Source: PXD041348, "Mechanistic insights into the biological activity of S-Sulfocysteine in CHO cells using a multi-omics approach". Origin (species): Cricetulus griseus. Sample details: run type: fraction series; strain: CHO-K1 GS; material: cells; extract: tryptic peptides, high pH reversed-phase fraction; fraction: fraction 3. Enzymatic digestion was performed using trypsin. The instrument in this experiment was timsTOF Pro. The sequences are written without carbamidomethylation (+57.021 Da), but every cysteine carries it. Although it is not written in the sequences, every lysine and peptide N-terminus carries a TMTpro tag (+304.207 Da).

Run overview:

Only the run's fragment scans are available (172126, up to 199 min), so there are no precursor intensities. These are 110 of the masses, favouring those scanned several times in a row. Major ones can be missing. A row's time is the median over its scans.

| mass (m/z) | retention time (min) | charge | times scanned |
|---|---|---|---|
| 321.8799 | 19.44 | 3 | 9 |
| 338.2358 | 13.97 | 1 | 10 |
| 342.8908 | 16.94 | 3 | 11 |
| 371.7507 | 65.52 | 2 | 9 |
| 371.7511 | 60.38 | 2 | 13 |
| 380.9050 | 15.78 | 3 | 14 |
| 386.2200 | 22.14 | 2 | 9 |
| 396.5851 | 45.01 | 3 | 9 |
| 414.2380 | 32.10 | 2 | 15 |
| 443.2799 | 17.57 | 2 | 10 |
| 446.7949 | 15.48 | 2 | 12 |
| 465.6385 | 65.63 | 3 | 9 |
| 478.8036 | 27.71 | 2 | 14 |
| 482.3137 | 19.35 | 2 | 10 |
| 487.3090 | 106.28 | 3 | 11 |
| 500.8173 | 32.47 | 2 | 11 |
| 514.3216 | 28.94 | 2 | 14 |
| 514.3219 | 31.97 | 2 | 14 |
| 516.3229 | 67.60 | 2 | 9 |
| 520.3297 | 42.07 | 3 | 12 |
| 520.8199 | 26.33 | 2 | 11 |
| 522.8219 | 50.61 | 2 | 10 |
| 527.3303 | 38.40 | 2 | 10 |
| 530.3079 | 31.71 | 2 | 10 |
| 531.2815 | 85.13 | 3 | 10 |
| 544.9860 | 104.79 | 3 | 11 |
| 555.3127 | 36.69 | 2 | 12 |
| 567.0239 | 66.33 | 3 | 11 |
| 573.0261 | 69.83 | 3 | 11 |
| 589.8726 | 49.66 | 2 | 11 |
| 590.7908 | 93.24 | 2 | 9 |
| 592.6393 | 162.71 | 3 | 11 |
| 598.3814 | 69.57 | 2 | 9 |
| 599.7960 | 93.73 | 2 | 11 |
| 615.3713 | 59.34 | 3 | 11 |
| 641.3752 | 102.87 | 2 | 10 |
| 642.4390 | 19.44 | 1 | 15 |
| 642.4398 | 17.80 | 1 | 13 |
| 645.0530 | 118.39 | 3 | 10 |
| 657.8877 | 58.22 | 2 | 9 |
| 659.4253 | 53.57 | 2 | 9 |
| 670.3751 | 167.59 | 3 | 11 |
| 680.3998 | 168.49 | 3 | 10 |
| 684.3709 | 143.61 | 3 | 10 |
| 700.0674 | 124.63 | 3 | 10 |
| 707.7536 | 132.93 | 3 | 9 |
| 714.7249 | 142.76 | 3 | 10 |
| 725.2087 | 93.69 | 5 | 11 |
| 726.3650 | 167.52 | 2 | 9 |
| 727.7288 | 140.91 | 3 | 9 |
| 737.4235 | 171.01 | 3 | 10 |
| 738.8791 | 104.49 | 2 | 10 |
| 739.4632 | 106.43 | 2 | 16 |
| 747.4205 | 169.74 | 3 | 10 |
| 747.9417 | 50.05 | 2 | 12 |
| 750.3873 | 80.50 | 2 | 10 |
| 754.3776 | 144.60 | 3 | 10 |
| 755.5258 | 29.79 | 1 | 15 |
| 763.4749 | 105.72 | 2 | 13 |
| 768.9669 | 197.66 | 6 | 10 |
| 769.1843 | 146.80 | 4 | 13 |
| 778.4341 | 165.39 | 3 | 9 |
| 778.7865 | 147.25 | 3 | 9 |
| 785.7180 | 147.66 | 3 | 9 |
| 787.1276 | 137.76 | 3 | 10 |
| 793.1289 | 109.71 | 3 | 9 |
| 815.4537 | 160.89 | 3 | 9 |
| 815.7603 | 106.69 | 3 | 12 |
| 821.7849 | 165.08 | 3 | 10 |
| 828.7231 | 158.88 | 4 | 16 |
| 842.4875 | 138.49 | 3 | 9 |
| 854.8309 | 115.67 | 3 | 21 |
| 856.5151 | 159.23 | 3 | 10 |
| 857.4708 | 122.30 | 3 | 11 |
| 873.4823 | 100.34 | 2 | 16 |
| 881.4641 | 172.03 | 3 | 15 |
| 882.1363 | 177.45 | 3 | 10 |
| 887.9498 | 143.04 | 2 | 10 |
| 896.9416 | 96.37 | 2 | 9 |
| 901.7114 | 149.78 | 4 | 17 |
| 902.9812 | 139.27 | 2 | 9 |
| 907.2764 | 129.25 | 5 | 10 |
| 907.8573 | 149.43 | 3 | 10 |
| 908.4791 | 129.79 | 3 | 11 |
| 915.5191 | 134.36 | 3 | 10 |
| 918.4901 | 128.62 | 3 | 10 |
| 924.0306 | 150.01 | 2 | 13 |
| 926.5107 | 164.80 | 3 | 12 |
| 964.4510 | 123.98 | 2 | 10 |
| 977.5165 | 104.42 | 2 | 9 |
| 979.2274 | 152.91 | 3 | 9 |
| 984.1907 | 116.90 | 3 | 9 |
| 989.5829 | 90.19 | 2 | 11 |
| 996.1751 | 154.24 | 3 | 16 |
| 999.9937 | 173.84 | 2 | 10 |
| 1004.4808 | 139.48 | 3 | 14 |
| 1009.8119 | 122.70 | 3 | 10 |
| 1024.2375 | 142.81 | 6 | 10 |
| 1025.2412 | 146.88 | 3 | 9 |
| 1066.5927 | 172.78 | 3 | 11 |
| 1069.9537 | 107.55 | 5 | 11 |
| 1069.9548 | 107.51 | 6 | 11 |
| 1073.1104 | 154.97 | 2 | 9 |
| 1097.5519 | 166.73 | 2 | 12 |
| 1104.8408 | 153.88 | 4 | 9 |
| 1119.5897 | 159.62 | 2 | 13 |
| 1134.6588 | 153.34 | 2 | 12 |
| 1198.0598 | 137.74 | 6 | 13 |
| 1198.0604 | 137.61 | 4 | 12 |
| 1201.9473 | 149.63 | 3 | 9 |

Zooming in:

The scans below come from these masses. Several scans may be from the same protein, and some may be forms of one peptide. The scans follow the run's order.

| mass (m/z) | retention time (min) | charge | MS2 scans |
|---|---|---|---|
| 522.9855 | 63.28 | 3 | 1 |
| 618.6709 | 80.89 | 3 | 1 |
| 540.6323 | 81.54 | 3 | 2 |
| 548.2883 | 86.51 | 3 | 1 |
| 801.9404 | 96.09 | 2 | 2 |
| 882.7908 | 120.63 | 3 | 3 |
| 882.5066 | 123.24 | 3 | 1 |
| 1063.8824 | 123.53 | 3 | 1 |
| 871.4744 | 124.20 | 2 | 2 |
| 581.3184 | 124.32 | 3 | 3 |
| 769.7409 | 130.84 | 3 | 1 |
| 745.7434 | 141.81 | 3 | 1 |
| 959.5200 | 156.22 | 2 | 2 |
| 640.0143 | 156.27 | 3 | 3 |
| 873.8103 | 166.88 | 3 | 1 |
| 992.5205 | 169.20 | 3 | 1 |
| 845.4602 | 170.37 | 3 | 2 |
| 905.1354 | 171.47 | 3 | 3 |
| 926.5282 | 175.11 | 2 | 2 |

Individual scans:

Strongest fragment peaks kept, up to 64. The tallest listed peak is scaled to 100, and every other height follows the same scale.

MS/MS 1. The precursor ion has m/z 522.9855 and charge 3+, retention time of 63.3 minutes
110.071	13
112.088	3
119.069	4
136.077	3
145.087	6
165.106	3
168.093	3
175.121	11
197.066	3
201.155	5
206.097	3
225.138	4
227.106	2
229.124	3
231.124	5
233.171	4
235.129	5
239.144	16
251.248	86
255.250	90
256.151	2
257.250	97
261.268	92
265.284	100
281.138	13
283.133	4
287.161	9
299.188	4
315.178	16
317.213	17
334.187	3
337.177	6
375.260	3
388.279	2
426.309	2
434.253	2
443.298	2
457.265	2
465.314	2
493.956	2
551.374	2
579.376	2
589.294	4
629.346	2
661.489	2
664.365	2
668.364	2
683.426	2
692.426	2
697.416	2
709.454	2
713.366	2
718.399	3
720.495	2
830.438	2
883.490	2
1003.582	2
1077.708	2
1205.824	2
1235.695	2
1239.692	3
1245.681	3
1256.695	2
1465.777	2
Potential peptides: none found

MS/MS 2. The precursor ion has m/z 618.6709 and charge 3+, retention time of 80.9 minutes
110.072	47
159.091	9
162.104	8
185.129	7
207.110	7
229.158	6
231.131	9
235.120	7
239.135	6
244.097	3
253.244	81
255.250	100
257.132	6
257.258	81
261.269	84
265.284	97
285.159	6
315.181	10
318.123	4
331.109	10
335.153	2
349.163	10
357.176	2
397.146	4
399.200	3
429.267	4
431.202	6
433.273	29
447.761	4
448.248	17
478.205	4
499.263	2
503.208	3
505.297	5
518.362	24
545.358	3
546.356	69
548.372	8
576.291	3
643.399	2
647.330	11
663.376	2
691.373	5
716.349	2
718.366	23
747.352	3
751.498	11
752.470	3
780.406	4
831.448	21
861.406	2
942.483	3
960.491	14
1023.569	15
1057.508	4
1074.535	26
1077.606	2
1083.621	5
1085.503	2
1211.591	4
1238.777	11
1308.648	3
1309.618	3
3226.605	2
Potential peptides:
1. AGLPHNEIAAQICR (0.99)
Assigned peaks:
- b3, 546.356
- immonium H, 110.072
- b2, 433.273
- y9, 1074.535
- a3, 518.362
- y6, 718.366
- y7, 831.448
- y8, 960.491
- y5, 647.330
- internal-PHN, 349.163
- y3-NH3, 431.202
- y10, 1211.591
- internal-PHNE, 478.205
- y9-NH3, 1057.508
- b6(2+), 447.761
- y2-NH3, 318.123
- y8-H2O, 942.483
- y11, 1308.648
- y4, 576.291
- y2, 335.153
- internal-NEI, 357.176

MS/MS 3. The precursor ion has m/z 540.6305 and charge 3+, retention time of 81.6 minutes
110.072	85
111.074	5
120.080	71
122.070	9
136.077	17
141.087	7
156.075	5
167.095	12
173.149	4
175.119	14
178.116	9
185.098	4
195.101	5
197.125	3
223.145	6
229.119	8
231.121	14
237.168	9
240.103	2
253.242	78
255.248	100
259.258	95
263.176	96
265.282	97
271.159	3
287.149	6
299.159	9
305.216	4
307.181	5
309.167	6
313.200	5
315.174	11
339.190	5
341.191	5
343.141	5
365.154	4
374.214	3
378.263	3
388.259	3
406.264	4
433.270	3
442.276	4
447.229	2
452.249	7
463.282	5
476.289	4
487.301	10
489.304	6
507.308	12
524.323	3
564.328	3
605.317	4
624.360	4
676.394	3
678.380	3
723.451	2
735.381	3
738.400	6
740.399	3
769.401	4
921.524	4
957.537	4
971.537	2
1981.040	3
Potential peptides:
1. TTFDLGGHIQAR (0.95)
Assigned peaks:
- immonium H, 110.072
- immonium F, 120.080
- y1, 175.119
- b2, 507.308
- y4, 487.301
- b2-H2O, 489.304
- y7, 738.400
- immonium H iso1, 111.074
- y6(2+), 341.191
- b4, 769.401
- y5, 624.360
- intact tag, 305.216
- b1, 406.264
- a1, 378.263
- y3, 374.214

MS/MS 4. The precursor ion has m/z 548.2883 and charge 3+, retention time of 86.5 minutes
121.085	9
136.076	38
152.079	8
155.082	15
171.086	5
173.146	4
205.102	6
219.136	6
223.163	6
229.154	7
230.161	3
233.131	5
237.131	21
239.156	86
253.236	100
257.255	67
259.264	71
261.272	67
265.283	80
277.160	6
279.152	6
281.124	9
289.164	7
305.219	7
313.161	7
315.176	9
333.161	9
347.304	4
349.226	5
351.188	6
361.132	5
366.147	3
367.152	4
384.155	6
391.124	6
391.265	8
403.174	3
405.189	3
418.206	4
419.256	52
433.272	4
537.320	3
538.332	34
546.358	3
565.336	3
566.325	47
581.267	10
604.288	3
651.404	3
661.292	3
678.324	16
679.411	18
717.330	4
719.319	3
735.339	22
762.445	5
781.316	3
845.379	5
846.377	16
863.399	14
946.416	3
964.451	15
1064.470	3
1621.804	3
Potential peptides:
1. NFITQGPYENR (0.99)
Assigned peaks:
- b1, 419.256
- b2, 566.325
- immonium Y, 136.076
- a2, 538.332
- y6, 735.339
- b3, 679.411
- y5, 678.324
- y7-NH3, 846.377
- y8, 964.451
- y7, 863.399
- y4, 581.267
- a1, 391.265
- y2, 289.164
- b4-H2O, 762.445
- y7-H2O, 845.379
- y6-H2O, 717.330
- y3, 418.206
- a3, 651.404
- y10-NH3(2+), 604.288
- y5-NH3, 661.292

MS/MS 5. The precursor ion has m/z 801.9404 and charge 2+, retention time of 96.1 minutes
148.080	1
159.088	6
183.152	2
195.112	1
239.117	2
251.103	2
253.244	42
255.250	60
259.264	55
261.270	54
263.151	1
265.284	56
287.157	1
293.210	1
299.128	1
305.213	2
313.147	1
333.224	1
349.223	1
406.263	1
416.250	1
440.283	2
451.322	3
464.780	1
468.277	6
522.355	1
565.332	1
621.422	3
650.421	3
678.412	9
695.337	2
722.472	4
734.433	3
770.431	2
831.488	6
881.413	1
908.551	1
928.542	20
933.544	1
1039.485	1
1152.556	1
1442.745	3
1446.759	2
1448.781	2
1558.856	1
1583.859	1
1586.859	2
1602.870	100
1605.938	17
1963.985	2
Potential peptides:
1. TCEWTGLK (0.90)
Assigned peaks:
- precursor, 1602.870
- y4, 722.472
- y1, 451.322
- y3, 621.422
- b3, 695.337
- intact tag, 305.213
- b6, 1039.485
- b7, 1152.556
- y5, 908.551
- b1, 406.263
- b4, 881.413

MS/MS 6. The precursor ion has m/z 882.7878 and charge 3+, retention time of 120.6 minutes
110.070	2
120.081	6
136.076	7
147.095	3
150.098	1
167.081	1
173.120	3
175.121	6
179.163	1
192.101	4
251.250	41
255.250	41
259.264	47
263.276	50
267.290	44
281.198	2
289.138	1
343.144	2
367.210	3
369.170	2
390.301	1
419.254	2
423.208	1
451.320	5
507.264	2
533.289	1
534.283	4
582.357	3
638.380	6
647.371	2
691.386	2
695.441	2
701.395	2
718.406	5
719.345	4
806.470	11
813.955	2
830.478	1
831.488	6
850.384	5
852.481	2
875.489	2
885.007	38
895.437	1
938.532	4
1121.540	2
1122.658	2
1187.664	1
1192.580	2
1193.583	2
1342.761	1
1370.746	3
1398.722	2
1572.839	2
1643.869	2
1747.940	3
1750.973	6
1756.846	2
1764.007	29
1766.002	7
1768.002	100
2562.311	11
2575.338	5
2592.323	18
Potential peptides: unassigned

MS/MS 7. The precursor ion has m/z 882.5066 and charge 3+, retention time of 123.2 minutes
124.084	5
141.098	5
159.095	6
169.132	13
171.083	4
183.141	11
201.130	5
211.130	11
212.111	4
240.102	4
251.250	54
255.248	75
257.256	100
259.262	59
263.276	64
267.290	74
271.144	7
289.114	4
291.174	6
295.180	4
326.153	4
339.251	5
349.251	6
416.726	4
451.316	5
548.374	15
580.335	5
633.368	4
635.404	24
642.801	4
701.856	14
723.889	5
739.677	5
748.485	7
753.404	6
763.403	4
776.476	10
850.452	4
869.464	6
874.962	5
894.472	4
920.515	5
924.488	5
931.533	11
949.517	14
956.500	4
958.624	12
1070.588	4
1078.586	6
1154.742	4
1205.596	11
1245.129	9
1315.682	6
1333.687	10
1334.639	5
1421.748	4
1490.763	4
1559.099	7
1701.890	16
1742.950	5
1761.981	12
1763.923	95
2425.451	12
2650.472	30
Potential peptides:
1. ELSESVQQQSAPVPLISPK (0.90)
Assigned peaks:
- y3, 635.404
- y2, 548.374
- b6, 949.517
- y6, 958.624
- b9, 1333.687
- y4, 748.485
- b9-H2O, 1315.682
- y1, 451.316
- b4, 763.403
- y8, 1154.742
- b5, 850.452

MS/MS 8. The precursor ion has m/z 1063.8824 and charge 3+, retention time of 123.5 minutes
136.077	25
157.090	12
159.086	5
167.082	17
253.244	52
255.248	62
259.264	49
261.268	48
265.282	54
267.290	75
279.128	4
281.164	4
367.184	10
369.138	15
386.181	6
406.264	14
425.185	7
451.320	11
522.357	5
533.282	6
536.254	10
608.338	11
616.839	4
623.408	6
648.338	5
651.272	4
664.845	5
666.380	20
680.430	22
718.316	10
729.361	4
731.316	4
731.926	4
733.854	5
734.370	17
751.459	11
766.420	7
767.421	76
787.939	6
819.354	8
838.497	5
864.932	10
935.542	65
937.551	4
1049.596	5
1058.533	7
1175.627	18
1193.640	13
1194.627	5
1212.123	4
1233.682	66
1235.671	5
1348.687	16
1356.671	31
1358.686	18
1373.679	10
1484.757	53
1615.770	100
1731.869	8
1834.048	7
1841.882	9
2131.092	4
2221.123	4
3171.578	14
Potential peptides:
1. TPYTPNSQYQMLLDPSNPSAGTAK (0.99)
Assigned peaks:
- b11, 1615.770
- b4, 767.421
- y10, 1233.682
- y7, 935.542
- b10, 1484.757
- b9, 1356.671
- immonium Y, 136.077
- y4, 680.430
- b3, 666.380
- y11, 1348.687
- b1, 406.264
- y1, 451.320
- y5, 751.459
- y10-H2O(2+), 608.338
- internal-PNSQYQ, 718.316
- internal-YQML, 536.254
- y3, 623.408
- y13(2+), 787.939
- y2, 522.357
- y8, 1049.596
- y6, 838.497
- y20(2+), 1212.123

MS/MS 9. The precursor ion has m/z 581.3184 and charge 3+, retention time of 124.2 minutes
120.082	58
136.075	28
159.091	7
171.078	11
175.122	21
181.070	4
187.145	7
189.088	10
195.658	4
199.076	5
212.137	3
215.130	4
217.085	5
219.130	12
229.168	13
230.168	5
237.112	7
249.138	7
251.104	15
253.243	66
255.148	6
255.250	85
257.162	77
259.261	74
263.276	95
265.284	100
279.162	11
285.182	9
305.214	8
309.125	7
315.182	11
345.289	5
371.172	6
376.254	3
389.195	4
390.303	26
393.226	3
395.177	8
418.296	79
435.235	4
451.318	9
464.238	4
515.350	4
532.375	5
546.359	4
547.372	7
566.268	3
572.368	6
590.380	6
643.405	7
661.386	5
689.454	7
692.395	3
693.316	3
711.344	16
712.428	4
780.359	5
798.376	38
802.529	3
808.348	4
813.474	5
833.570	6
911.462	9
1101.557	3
Potential peptides:
1. IPQSTLSEFYPR (0.99)
Assigned peaks:
- b1, 418.296
- immonium F, 120.082
- y6, 798.376
- immonium Y, 136.075
- a1, 390.303
- y1, 175.122
- y5, 711.344
- y7, 911.462
- intact tag, 305.214
- b3, 643.405
- y2-NH3, 255.148
- y6-H2O, 780.359
- b5-H2O, 813.474
- b4-H2O, 712.428
- y3, 435.235
- b2, 515.350

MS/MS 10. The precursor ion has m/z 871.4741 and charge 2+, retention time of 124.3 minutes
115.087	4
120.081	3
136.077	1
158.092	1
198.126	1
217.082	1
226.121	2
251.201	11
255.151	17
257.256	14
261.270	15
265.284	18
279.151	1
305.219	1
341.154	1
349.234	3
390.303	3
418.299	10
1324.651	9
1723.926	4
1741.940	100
Potential peptides:
1. IPQSTLSEFYPR (0.60)
Assigned peaks:
- precursor, 1741.940
- b1, 418.299
- y11, 1324.651
- a1, 390.303
- immonium F, 120.081
- immonium Y, 136.077
- y1-NH3, 158.092

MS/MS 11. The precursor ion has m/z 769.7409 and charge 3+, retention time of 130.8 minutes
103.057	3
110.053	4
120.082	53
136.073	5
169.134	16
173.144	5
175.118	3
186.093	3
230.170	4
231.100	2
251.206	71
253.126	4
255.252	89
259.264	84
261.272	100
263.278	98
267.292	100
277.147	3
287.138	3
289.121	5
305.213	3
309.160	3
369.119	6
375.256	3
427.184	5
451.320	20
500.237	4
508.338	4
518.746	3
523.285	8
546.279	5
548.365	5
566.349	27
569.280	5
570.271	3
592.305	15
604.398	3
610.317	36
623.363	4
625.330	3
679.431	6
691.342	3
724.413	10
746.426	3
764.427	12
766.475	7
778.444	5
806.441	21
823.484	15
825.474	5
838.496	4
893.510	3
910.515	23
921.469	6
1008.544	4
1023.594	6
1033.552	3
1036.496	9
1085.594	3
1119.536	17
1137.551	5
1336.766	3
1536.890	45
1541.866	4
Potential peptides:
1. SMSPVDDTFISGSLDK (0.99)
Assigned peaks:
- immonium F, 120.082
- b3, 610.317
- y2, 566.349
- y6, 910.515
- b5, 806.441
- y1, 451.320
- b8-H2O, 1119.536
- b3-H2O, 592.305
- y5, 823.484
- b7, 1036.496
- b2, 523.285
- y3, 679.431
- y7, 1023.594
- b6, 921.469
- b8, 1137.551
- a5, 778.444
- internal-PVDD, 427.184
- intact tag, 305.213

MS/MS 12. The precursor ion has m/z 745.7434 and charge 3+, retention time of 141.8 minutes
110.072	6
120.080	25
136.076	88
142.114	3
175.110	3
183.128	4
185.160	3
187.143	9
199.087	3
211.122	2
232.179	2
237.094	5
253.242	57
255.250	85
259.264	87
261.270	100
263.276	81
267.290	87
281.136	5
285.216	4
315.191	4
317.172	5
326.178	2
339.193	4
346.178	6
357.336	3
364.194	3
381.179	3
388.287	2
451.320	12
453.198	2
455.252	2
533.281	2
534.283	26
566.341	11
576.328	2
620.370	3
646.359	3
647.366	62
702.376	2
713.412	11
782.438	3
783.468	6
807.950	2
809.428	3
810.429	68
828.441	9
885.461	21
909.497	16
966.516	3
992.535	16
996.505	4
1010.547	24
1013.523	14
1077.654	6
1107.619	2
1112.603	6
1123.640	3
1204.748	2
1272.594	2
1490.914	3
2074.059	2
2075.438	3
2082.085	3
Potential peptides:
1. NDIYVTLVQGDFDK (0.99)
Assigned peaks:
- immonium Y, 136.076
- b4, 810.429
- b3, 647.366
- b2, 534.283
- immonium F, 120.080
- b6, 1010.547
- y5, 885.461
- b6-H2O, 992.535
- b5, 909.497
- y6, 1013.523
- y1, 451.320
- y2, 566.341
- y3, 713.412
- y4, 828.441
- b7, 1123.640
- a4, 782.438

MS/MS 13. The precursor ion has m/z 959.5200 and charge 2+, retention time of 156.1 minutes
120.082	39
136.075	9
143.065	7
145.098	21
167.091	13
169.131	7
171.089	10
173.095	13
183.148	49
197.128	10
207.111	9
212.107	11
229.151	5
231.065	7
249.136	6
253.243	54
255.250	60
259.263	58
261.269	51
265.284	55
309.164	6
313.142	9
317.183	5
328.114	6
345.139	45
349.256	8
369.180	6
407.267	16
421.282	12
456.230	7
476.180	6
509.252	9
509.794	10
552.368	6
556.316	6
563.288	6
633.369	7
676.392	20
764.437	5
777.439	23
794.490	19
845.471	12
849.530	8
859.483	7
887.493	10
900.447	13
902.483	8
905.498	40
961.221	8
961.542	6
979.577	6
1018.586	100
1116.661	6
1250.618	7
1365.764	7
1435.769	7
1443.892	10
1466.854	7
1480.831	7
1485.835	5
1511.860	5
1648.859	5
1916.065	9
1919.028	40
Potential peptides:
1. NGSITQIPILTMPND (0.85)
Assigned peaks:
- b7, 1018.586
- y3, 345.139
- b6, 905.498
- b5, 777.439
- b4, 676.392
- y8, 900.447
- b6-H2O, 887.493
- y3-NH3, 328.114
- y4, 476.180
- internal-PILTM, 556.316

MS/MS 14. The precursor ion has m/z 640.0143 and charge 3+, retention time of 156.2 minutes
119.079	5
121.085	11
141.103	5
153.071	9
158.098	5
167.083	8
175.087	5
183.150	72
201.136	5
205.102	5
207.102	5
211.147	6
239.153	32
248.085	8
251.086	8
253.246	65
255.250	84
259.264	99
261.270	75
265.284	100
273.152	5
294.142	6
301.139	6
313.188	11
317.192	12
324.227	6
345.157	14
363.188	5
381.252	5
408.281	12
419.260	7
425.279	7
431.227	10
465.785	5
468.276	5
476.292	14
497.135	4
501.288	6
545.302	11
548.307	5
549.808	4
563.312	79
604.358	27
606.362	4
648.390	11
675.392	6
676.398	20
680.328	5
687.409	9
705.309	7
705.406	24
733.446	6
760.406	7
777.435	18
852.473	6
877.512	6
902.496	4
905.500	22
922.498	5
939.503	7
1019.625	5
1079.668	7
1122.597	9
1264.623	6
The same neutral mass as scan 13, at another charge and at about the same time. The peaks in common include scan 13's b4, b5 and b6.
Potential peptides:
1. NGSITQIPILTMPND (0.60)
Assigned peaks:
- b3, 563.312
- b6, 905.500
- b4, 676.398
- b5, 777.435
- b3-H2O, 545.302
- y2, 248.085
- b5-NH3, 760.406
- b1, 419.260
- a6, 877.512

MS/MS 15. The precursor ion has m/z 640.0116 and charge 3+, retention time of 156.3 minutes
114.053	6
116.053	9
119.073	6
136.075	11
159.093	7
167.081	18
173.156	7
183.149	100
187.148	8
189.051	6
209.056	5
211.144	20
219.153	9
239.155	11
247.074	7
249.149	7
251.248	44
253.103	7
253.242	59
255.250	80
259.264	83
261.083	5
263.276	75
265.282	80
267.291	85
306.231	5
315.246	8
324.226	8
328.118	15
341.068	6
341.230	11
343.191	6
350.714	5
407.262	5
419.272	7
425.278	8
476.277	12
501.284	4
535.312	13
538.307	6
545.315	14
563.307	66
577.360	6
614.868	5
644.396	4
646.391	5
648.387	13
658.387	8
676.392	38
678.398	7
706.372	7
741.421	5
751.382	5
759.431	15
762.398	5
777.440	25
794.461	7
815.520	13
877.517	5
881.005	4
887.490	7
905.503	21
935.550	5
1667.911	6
The same neutral mass as scan 13, at another charge and at about the same time. The peaks in common include that scan's b4, b5 and b6.
Potential peptides:
1. NGSITQIPILTMPND (0.75)
Assigned peaks:
- b3, 563.307
- b4, 676.392
- b5, 777.440
- b6, 905.503
- b5-H2O, 759.431
- a3, 535.312
- b2, 476.277
- b4-H2O, 658.387
- b6-H2O, 887.490

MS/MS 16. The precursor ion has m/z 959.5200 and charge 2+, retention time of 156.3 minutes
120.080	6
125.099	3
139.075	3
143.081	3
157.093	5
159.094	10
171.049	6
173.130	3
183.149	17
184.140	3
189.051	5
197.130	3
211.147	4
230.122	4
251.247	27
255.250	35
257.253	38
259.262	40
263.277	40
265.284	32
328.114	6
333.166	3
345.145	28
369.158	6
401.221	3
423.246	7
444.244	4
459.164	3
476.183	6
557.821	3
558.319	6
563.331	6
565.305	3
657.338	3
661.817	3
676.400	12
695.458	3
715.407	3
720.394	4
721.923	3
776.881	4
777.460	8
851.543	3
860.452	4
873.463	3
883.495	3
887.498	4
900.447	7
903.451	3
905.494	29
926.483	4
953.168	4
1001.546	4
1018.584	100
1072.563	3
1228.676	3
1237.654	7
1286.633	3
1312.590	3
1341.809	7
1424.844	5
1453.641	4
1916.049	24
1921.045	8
The same precursor as scan 13 and at about the same time. The peaks in common include that scan's b4, b6, b7, y3, y4 and y8.
Potential peptides:
1. NGSITQIPILTMPND (0.80)
Assigned peaks:
- b7, 1018.584
- b6, 905.494
- y3, 345.145
- b4, 676.400
- y8, 900.447
- b10, 1341.809
- y4, 476.183
- y3-NH3, 328.114
- b11-H2O, 1424.844
- b7-NH3, 1001.546
- b6-H2O, 887.498

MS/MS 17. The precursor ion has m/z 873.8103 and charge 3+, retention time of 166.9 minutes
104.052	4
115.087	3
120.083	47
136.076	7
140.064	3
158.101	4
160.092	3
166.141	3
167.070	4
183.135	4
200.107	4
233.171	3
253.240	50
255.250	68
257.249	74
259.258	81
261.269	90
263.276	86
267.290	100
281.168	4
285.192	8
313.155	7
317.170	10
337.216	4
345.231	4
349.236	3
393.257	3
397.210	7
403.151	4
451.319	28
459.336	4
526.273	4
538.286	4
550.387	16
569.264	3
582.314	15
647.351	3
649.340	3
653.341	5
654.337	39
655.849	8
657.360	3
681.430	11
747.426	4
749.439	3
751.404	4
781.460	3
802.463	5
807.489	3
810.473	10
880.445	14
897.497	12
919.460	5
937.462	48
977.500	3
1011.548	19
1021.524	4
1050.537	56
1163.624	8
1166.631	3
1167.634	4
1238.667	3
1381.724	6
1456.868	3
Potential peptides:
1. SFDPEGLIFAAGVNSEMVK (0.90)
Assigned peaks:
- b7, 1050.537
- b6, 937.462
- immonium F, 120.083
- b3, 654.337
- y1, 451.319
- y6, 1011.548
- y2, 550.387
- b5, 880.445
- y5, 897.497
- y3, 681.430
- y4, 810.473
- b8, 1163.624
- internal-PEGL, 397.210
- b10, 1381.724
- b6-H2O, 919.460
- y8, 1167.634
- b4, 751.404
- immonium M, 104.052
- y9, 1238.667
- internal-PEGLIF, 657.360

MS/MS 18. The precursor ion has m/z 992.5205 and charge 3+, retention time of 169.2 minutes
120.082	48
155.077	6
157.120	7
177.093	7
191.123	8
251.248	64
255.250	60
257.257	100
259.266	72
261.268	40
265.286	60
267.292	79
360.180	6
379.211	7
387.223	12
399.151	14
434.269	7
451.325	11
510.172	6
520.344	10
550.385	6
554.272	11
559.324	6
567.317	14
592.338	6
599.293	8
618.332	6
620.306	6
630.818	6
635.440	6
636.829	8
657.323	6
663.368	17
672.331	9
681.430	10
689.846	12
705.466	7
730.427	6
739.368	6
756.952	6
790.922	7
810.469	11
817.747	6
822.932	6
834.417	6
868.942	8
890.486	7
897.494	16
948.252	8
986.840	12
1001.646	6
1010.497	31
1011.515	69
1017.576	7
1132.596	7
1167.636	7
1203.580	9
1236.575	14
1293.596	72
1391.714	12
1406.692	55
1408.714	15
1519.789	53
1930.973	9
Compared with scan 17, this peptide measures about 356.13 Da heavier. The peaks in common include scan 17's y1, y2, y3, y4, y5 and y8. Shifted by that mass: scan 17's b5 to 1236.575 (b8 here), b6 to 1293.596 (b9 here), b7 to 1406.692 (b10 here).
Potential peptides:
1. PVCSFDPEGLIFAAGVNSEMVK (0.99)
Assigned peaks:
- b9, 1293.596
- b10, 1406.692
- b11, 1519.789
- immonium F, 120.082
- b6, 1010.497
- y5, 897.494
- b8, 1236.575
- internal-DPEG, 399.151
- precursor-NH3(3+), 986.840
- y1, 451.325
- y4, 810.469
- y3, 681.430
- y8, 1167.636
- y2, 550.385

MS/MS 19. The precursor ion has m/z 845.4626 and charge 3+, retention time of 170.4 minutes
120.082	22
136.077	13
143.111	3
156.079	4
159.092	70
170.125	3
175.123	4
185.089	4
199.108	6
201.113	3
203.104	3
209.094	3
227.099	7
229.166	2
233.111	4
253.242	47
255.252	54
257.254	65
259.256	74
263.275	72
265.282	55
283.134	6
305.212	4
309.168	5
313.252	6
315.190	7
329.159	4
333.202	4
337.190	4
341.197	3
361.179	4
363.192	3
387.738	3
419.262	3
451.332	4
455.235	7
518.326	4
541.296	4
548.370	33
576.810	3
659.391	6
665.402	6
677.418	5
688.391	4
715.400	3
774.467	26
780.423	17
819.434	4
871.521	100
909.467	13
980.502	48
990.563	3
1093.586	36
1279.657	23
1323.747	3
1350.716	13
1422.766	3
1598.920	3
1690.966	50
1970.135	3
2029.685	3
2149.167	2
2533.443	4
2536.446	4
Potential peptides:
1. NVFDEAIWAALEPPEPK (0.75)
Assigned peaks:
- y5, 871.521
- immonium W, 159.092
- b6, 980.502
- b7, 1093.586
- y2, 548.370
- y4, 774.467
- b8, 1279.657
- immonium F, 120.082
- b4, 780.423
- b5, 909.467
- b9, 1350.716
- b3, 665.402
- y3, 677.418
- internal-WAA, 329.159
- intact tag, 305.212
- b2, 518.326
- y4(2+), 387.738
- b1, 419.262

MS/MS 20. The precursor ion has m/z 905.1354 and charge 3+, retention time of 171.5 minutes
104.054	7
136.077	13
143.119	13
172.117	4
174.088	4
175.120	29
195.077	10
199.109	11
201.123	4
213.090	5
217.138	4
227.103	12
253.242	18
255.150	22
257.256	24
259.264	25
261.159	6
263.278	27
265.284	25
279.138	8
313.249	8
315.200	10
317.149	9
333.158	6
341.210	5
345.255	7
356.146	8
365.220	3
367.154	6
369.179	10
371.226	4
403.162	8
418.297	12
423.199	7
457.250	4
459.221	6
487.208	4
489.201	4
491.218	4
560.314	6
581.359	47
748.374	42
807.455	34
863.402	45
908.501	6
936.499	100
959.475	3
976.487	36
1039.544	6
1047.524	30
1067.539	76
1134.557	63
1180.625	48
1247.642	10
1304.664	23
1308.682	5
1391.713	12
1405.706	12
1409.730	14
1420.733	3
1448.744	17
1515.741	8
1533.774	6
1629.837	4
Potential peptides:
1. IYPEEMIQTGISAIDGMNSIAR (0.99)
Assigned peaks:
- b5, 936.499
- b6, 1067.539
- y11, 1134.557
- b7, 1180.625
- b2, 581.359
- y8, 863.402
- y7, 748.374
- y9, 976.487
- b4, 807.455
- y10, 1047.524
- y1, 175.120
- y13, 1304.664
- b10-H2O, 1448.744
- b9, 1409.730
- immonium Y, 136.077
- internal-PE, 227.103
- b9-H2O, 1391.713
- y14, 1405.706
- b1, 418.297
- internal-PE-CO, 199.109
- y12, 1247.642
- internal-PEE, 356.146
- y15-H2O, 1515.741
- immonium M, 104.054
- y8-H2O(2+), 423.199
- a5, 908.501
- y15, 1533.774
- y5, 560.314
- a6, 1039.544
- b8, 1308.682
- internal-IS, 201.123
- y16-NH3, 1629.837

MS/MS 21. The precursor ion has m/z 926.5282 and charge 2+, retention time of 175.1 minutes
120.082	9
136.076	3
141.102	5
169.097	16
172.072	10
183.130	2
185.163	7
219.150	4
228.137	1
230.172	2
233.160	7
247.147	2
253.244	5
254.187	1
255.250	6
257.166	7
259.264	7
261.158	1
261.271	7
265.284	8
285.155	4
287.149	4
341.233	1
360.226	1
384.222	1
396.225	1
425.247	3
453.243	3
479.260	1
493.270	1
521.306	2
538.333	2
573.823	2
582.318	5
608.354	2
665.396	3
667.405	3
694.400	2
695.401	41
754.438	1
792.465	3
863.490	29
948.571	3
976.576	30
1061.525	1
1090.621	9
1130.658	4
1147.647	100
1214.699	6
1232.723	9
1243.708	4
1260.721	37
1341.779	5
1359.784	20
Potential peptides:
1. NYLPAINGIVFLVD (0.99)
Assigned peaks:
- b8, 1147.647
- b3, 695.401
- b9, 1260.721
- b6, 976.576
- b5, 863.490
- b10, 1359.784
- internal-PA, 169.097
- internal-NG, 172.072
- immonium F, 120.082
- b7, 1090.621
- a9, 1232.723
- b10-H2O, 1341.779
- internal-PA-CO, 141.102
- b2, 582.318
- b9-NH3, 1243.708
- internal-ING, 285.155
- immonium Y, 136.076
- b4, 792.465
- a3, 667.405
- internal-PAING, 453.243
- internal-PAIN, 396.225
- internal-NGIV, 384.222
- internal-FL, 261.158
- internal-IVF, 360.226
- y4, 493.270

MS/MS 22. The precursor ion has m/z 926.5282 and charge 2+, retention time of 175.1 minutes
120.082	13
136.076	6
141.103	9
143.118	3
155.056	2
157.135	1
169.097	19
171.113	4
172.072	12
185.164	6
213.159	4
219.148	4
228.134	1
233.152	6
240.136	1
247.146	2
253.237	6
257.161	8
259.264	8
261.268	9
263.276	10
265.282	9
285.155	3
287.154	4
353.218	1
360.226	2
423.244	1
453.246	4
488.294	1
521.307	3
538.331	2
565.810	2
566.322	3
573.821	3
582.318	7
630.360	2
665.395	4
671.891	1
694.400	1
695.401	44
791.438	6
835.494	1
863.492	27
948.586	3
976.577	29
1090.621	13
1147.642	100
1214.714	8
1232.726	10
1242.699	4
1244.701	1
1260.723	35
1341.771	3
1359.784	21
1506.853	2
The same precursor as scan 21 and at about the same time. Shared peaks include that scan's b2, b3, b5, b6, b7, b8, b9 and b10.
Potential peptides:
1. NYLPAINGIVFLVD (0.99)
Assigned peaks:
- b8, 1147.642
- b3, 695.401
- b9, 1260.723
- b6, 976.577
- b5, 863.492
- b10, 1359.784
- internal-PA, 169.097
- immonium F, 120.082
- b7, 1090.621
- internal-NG, 172.072
- a9, 1232.726
- internal-PA-CO, 141.103
- b2, 582.318
- immonium Y, 136.076
- internal-IV-CO, 185.164
- internal-IV, 213.159
- internal-PAING, 453.246
- b9-H2O, 1242.699
- internal-GI, 171.113
- internal-ING, 285.155
- b10-H2O, 1341.771
- a6, 948.586
- internal-GI-CO, 143.118
- b11, 1506.853
- internal-IVF, 360.226
- internal-IN, 228.134
- a5, 835.494

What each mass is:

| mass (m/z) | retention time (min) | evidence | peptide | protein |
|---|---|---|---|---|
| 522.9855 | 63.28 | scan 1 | unknown | - |
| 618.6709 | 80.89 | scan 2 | AGLPHNEIAAQICR | Atp6v1b2 |
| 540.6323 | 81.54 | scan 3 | TTFDLGGHIQAR | SAR1B |
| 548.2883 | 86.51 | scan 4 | NFITQGPYENR | Atp6v1b2 |
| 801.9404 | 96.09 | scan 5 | TCEWTGLK | Wdr82 |
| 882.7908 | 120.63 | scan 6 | unknown | - |
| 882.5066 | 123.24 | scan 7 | ELSESVQQQSAPVPLISPK | Zmynd8 |
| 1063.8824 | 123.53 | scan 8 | TPYTPNSQYQMLLDPSNPSAGTAK | Zmynd8 |
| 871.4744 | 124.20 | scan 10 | IPQSTLSEFYPR (uncertain) | Atp6v1b2, if the peptide is right |
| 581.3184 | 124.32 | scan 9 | IPQSTLSEFYPR | Atp6v1b2 |
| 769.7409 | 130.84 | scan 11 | SMSPVDDTFISGSLDK | Wdr82 |
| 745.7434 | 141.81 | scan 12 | NDIYVTLVQGDFDK | Dedicator of cytokinesis protein 1 isoform X2 (A0A9J7JM03) |
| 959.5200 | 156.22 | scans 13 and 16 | NGSITQIPILTMPND | Atp6v1b2 |
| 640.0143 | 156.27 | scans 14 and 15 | NGSITQIPILTMPND (uncertain) | Atp6v1b2, if the peptide is right |
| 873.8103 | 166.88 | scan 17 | SFDPEGLIFAAGVNSEMVK | Wdr82 |
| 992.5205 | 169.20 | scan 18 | PVCSFDPEGLIFAAGVNSEMVK | Wdr82 |
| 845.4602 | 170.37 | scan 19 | NVFDEAIWAALEPPEPK (uncertain) | - |
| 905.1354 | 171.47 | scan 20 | IYPEEMIQTGISAIDGMNSIAR | Atp6v1b2 |
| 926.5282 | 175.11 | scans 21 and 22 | NYLPAINGIVFLVD | SAR1B |

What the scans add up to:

- Scans 2, 4, 9, 13 and 20: 5 peptides of Vacuolar proton pump subunit B (Atp6v1b2, A0A061IQ35). These scans cover residues 164-185, 195-208, 345-359, 461-471 and 495-506 of its 511 residues. Scans 10, 14, 15 and 16 may belong here too.
- Scans 3, 21 and 22: 2 peptides of Small COPII coat GTPase SAR1B (SAR1B, Q9QVY3). These scans cover residues 72-83 and 88-101 of its 198 residues.
- Scans 5, 11, 17 and 18: 4 peptides of WD repeat-containing protein 82 (Wdr82, A0A8C2MQP7). These scans cover residues 114-129, 151-172 and 194-201 of its 313 residues.
- Scans 7 and 8: 2 peptides of Protein kinase C-binding protein 1 isoform X1 (Zmynd8, A0A9J7GD89). These scans cover residues 414-437 and 578-596 of its 1269 residues.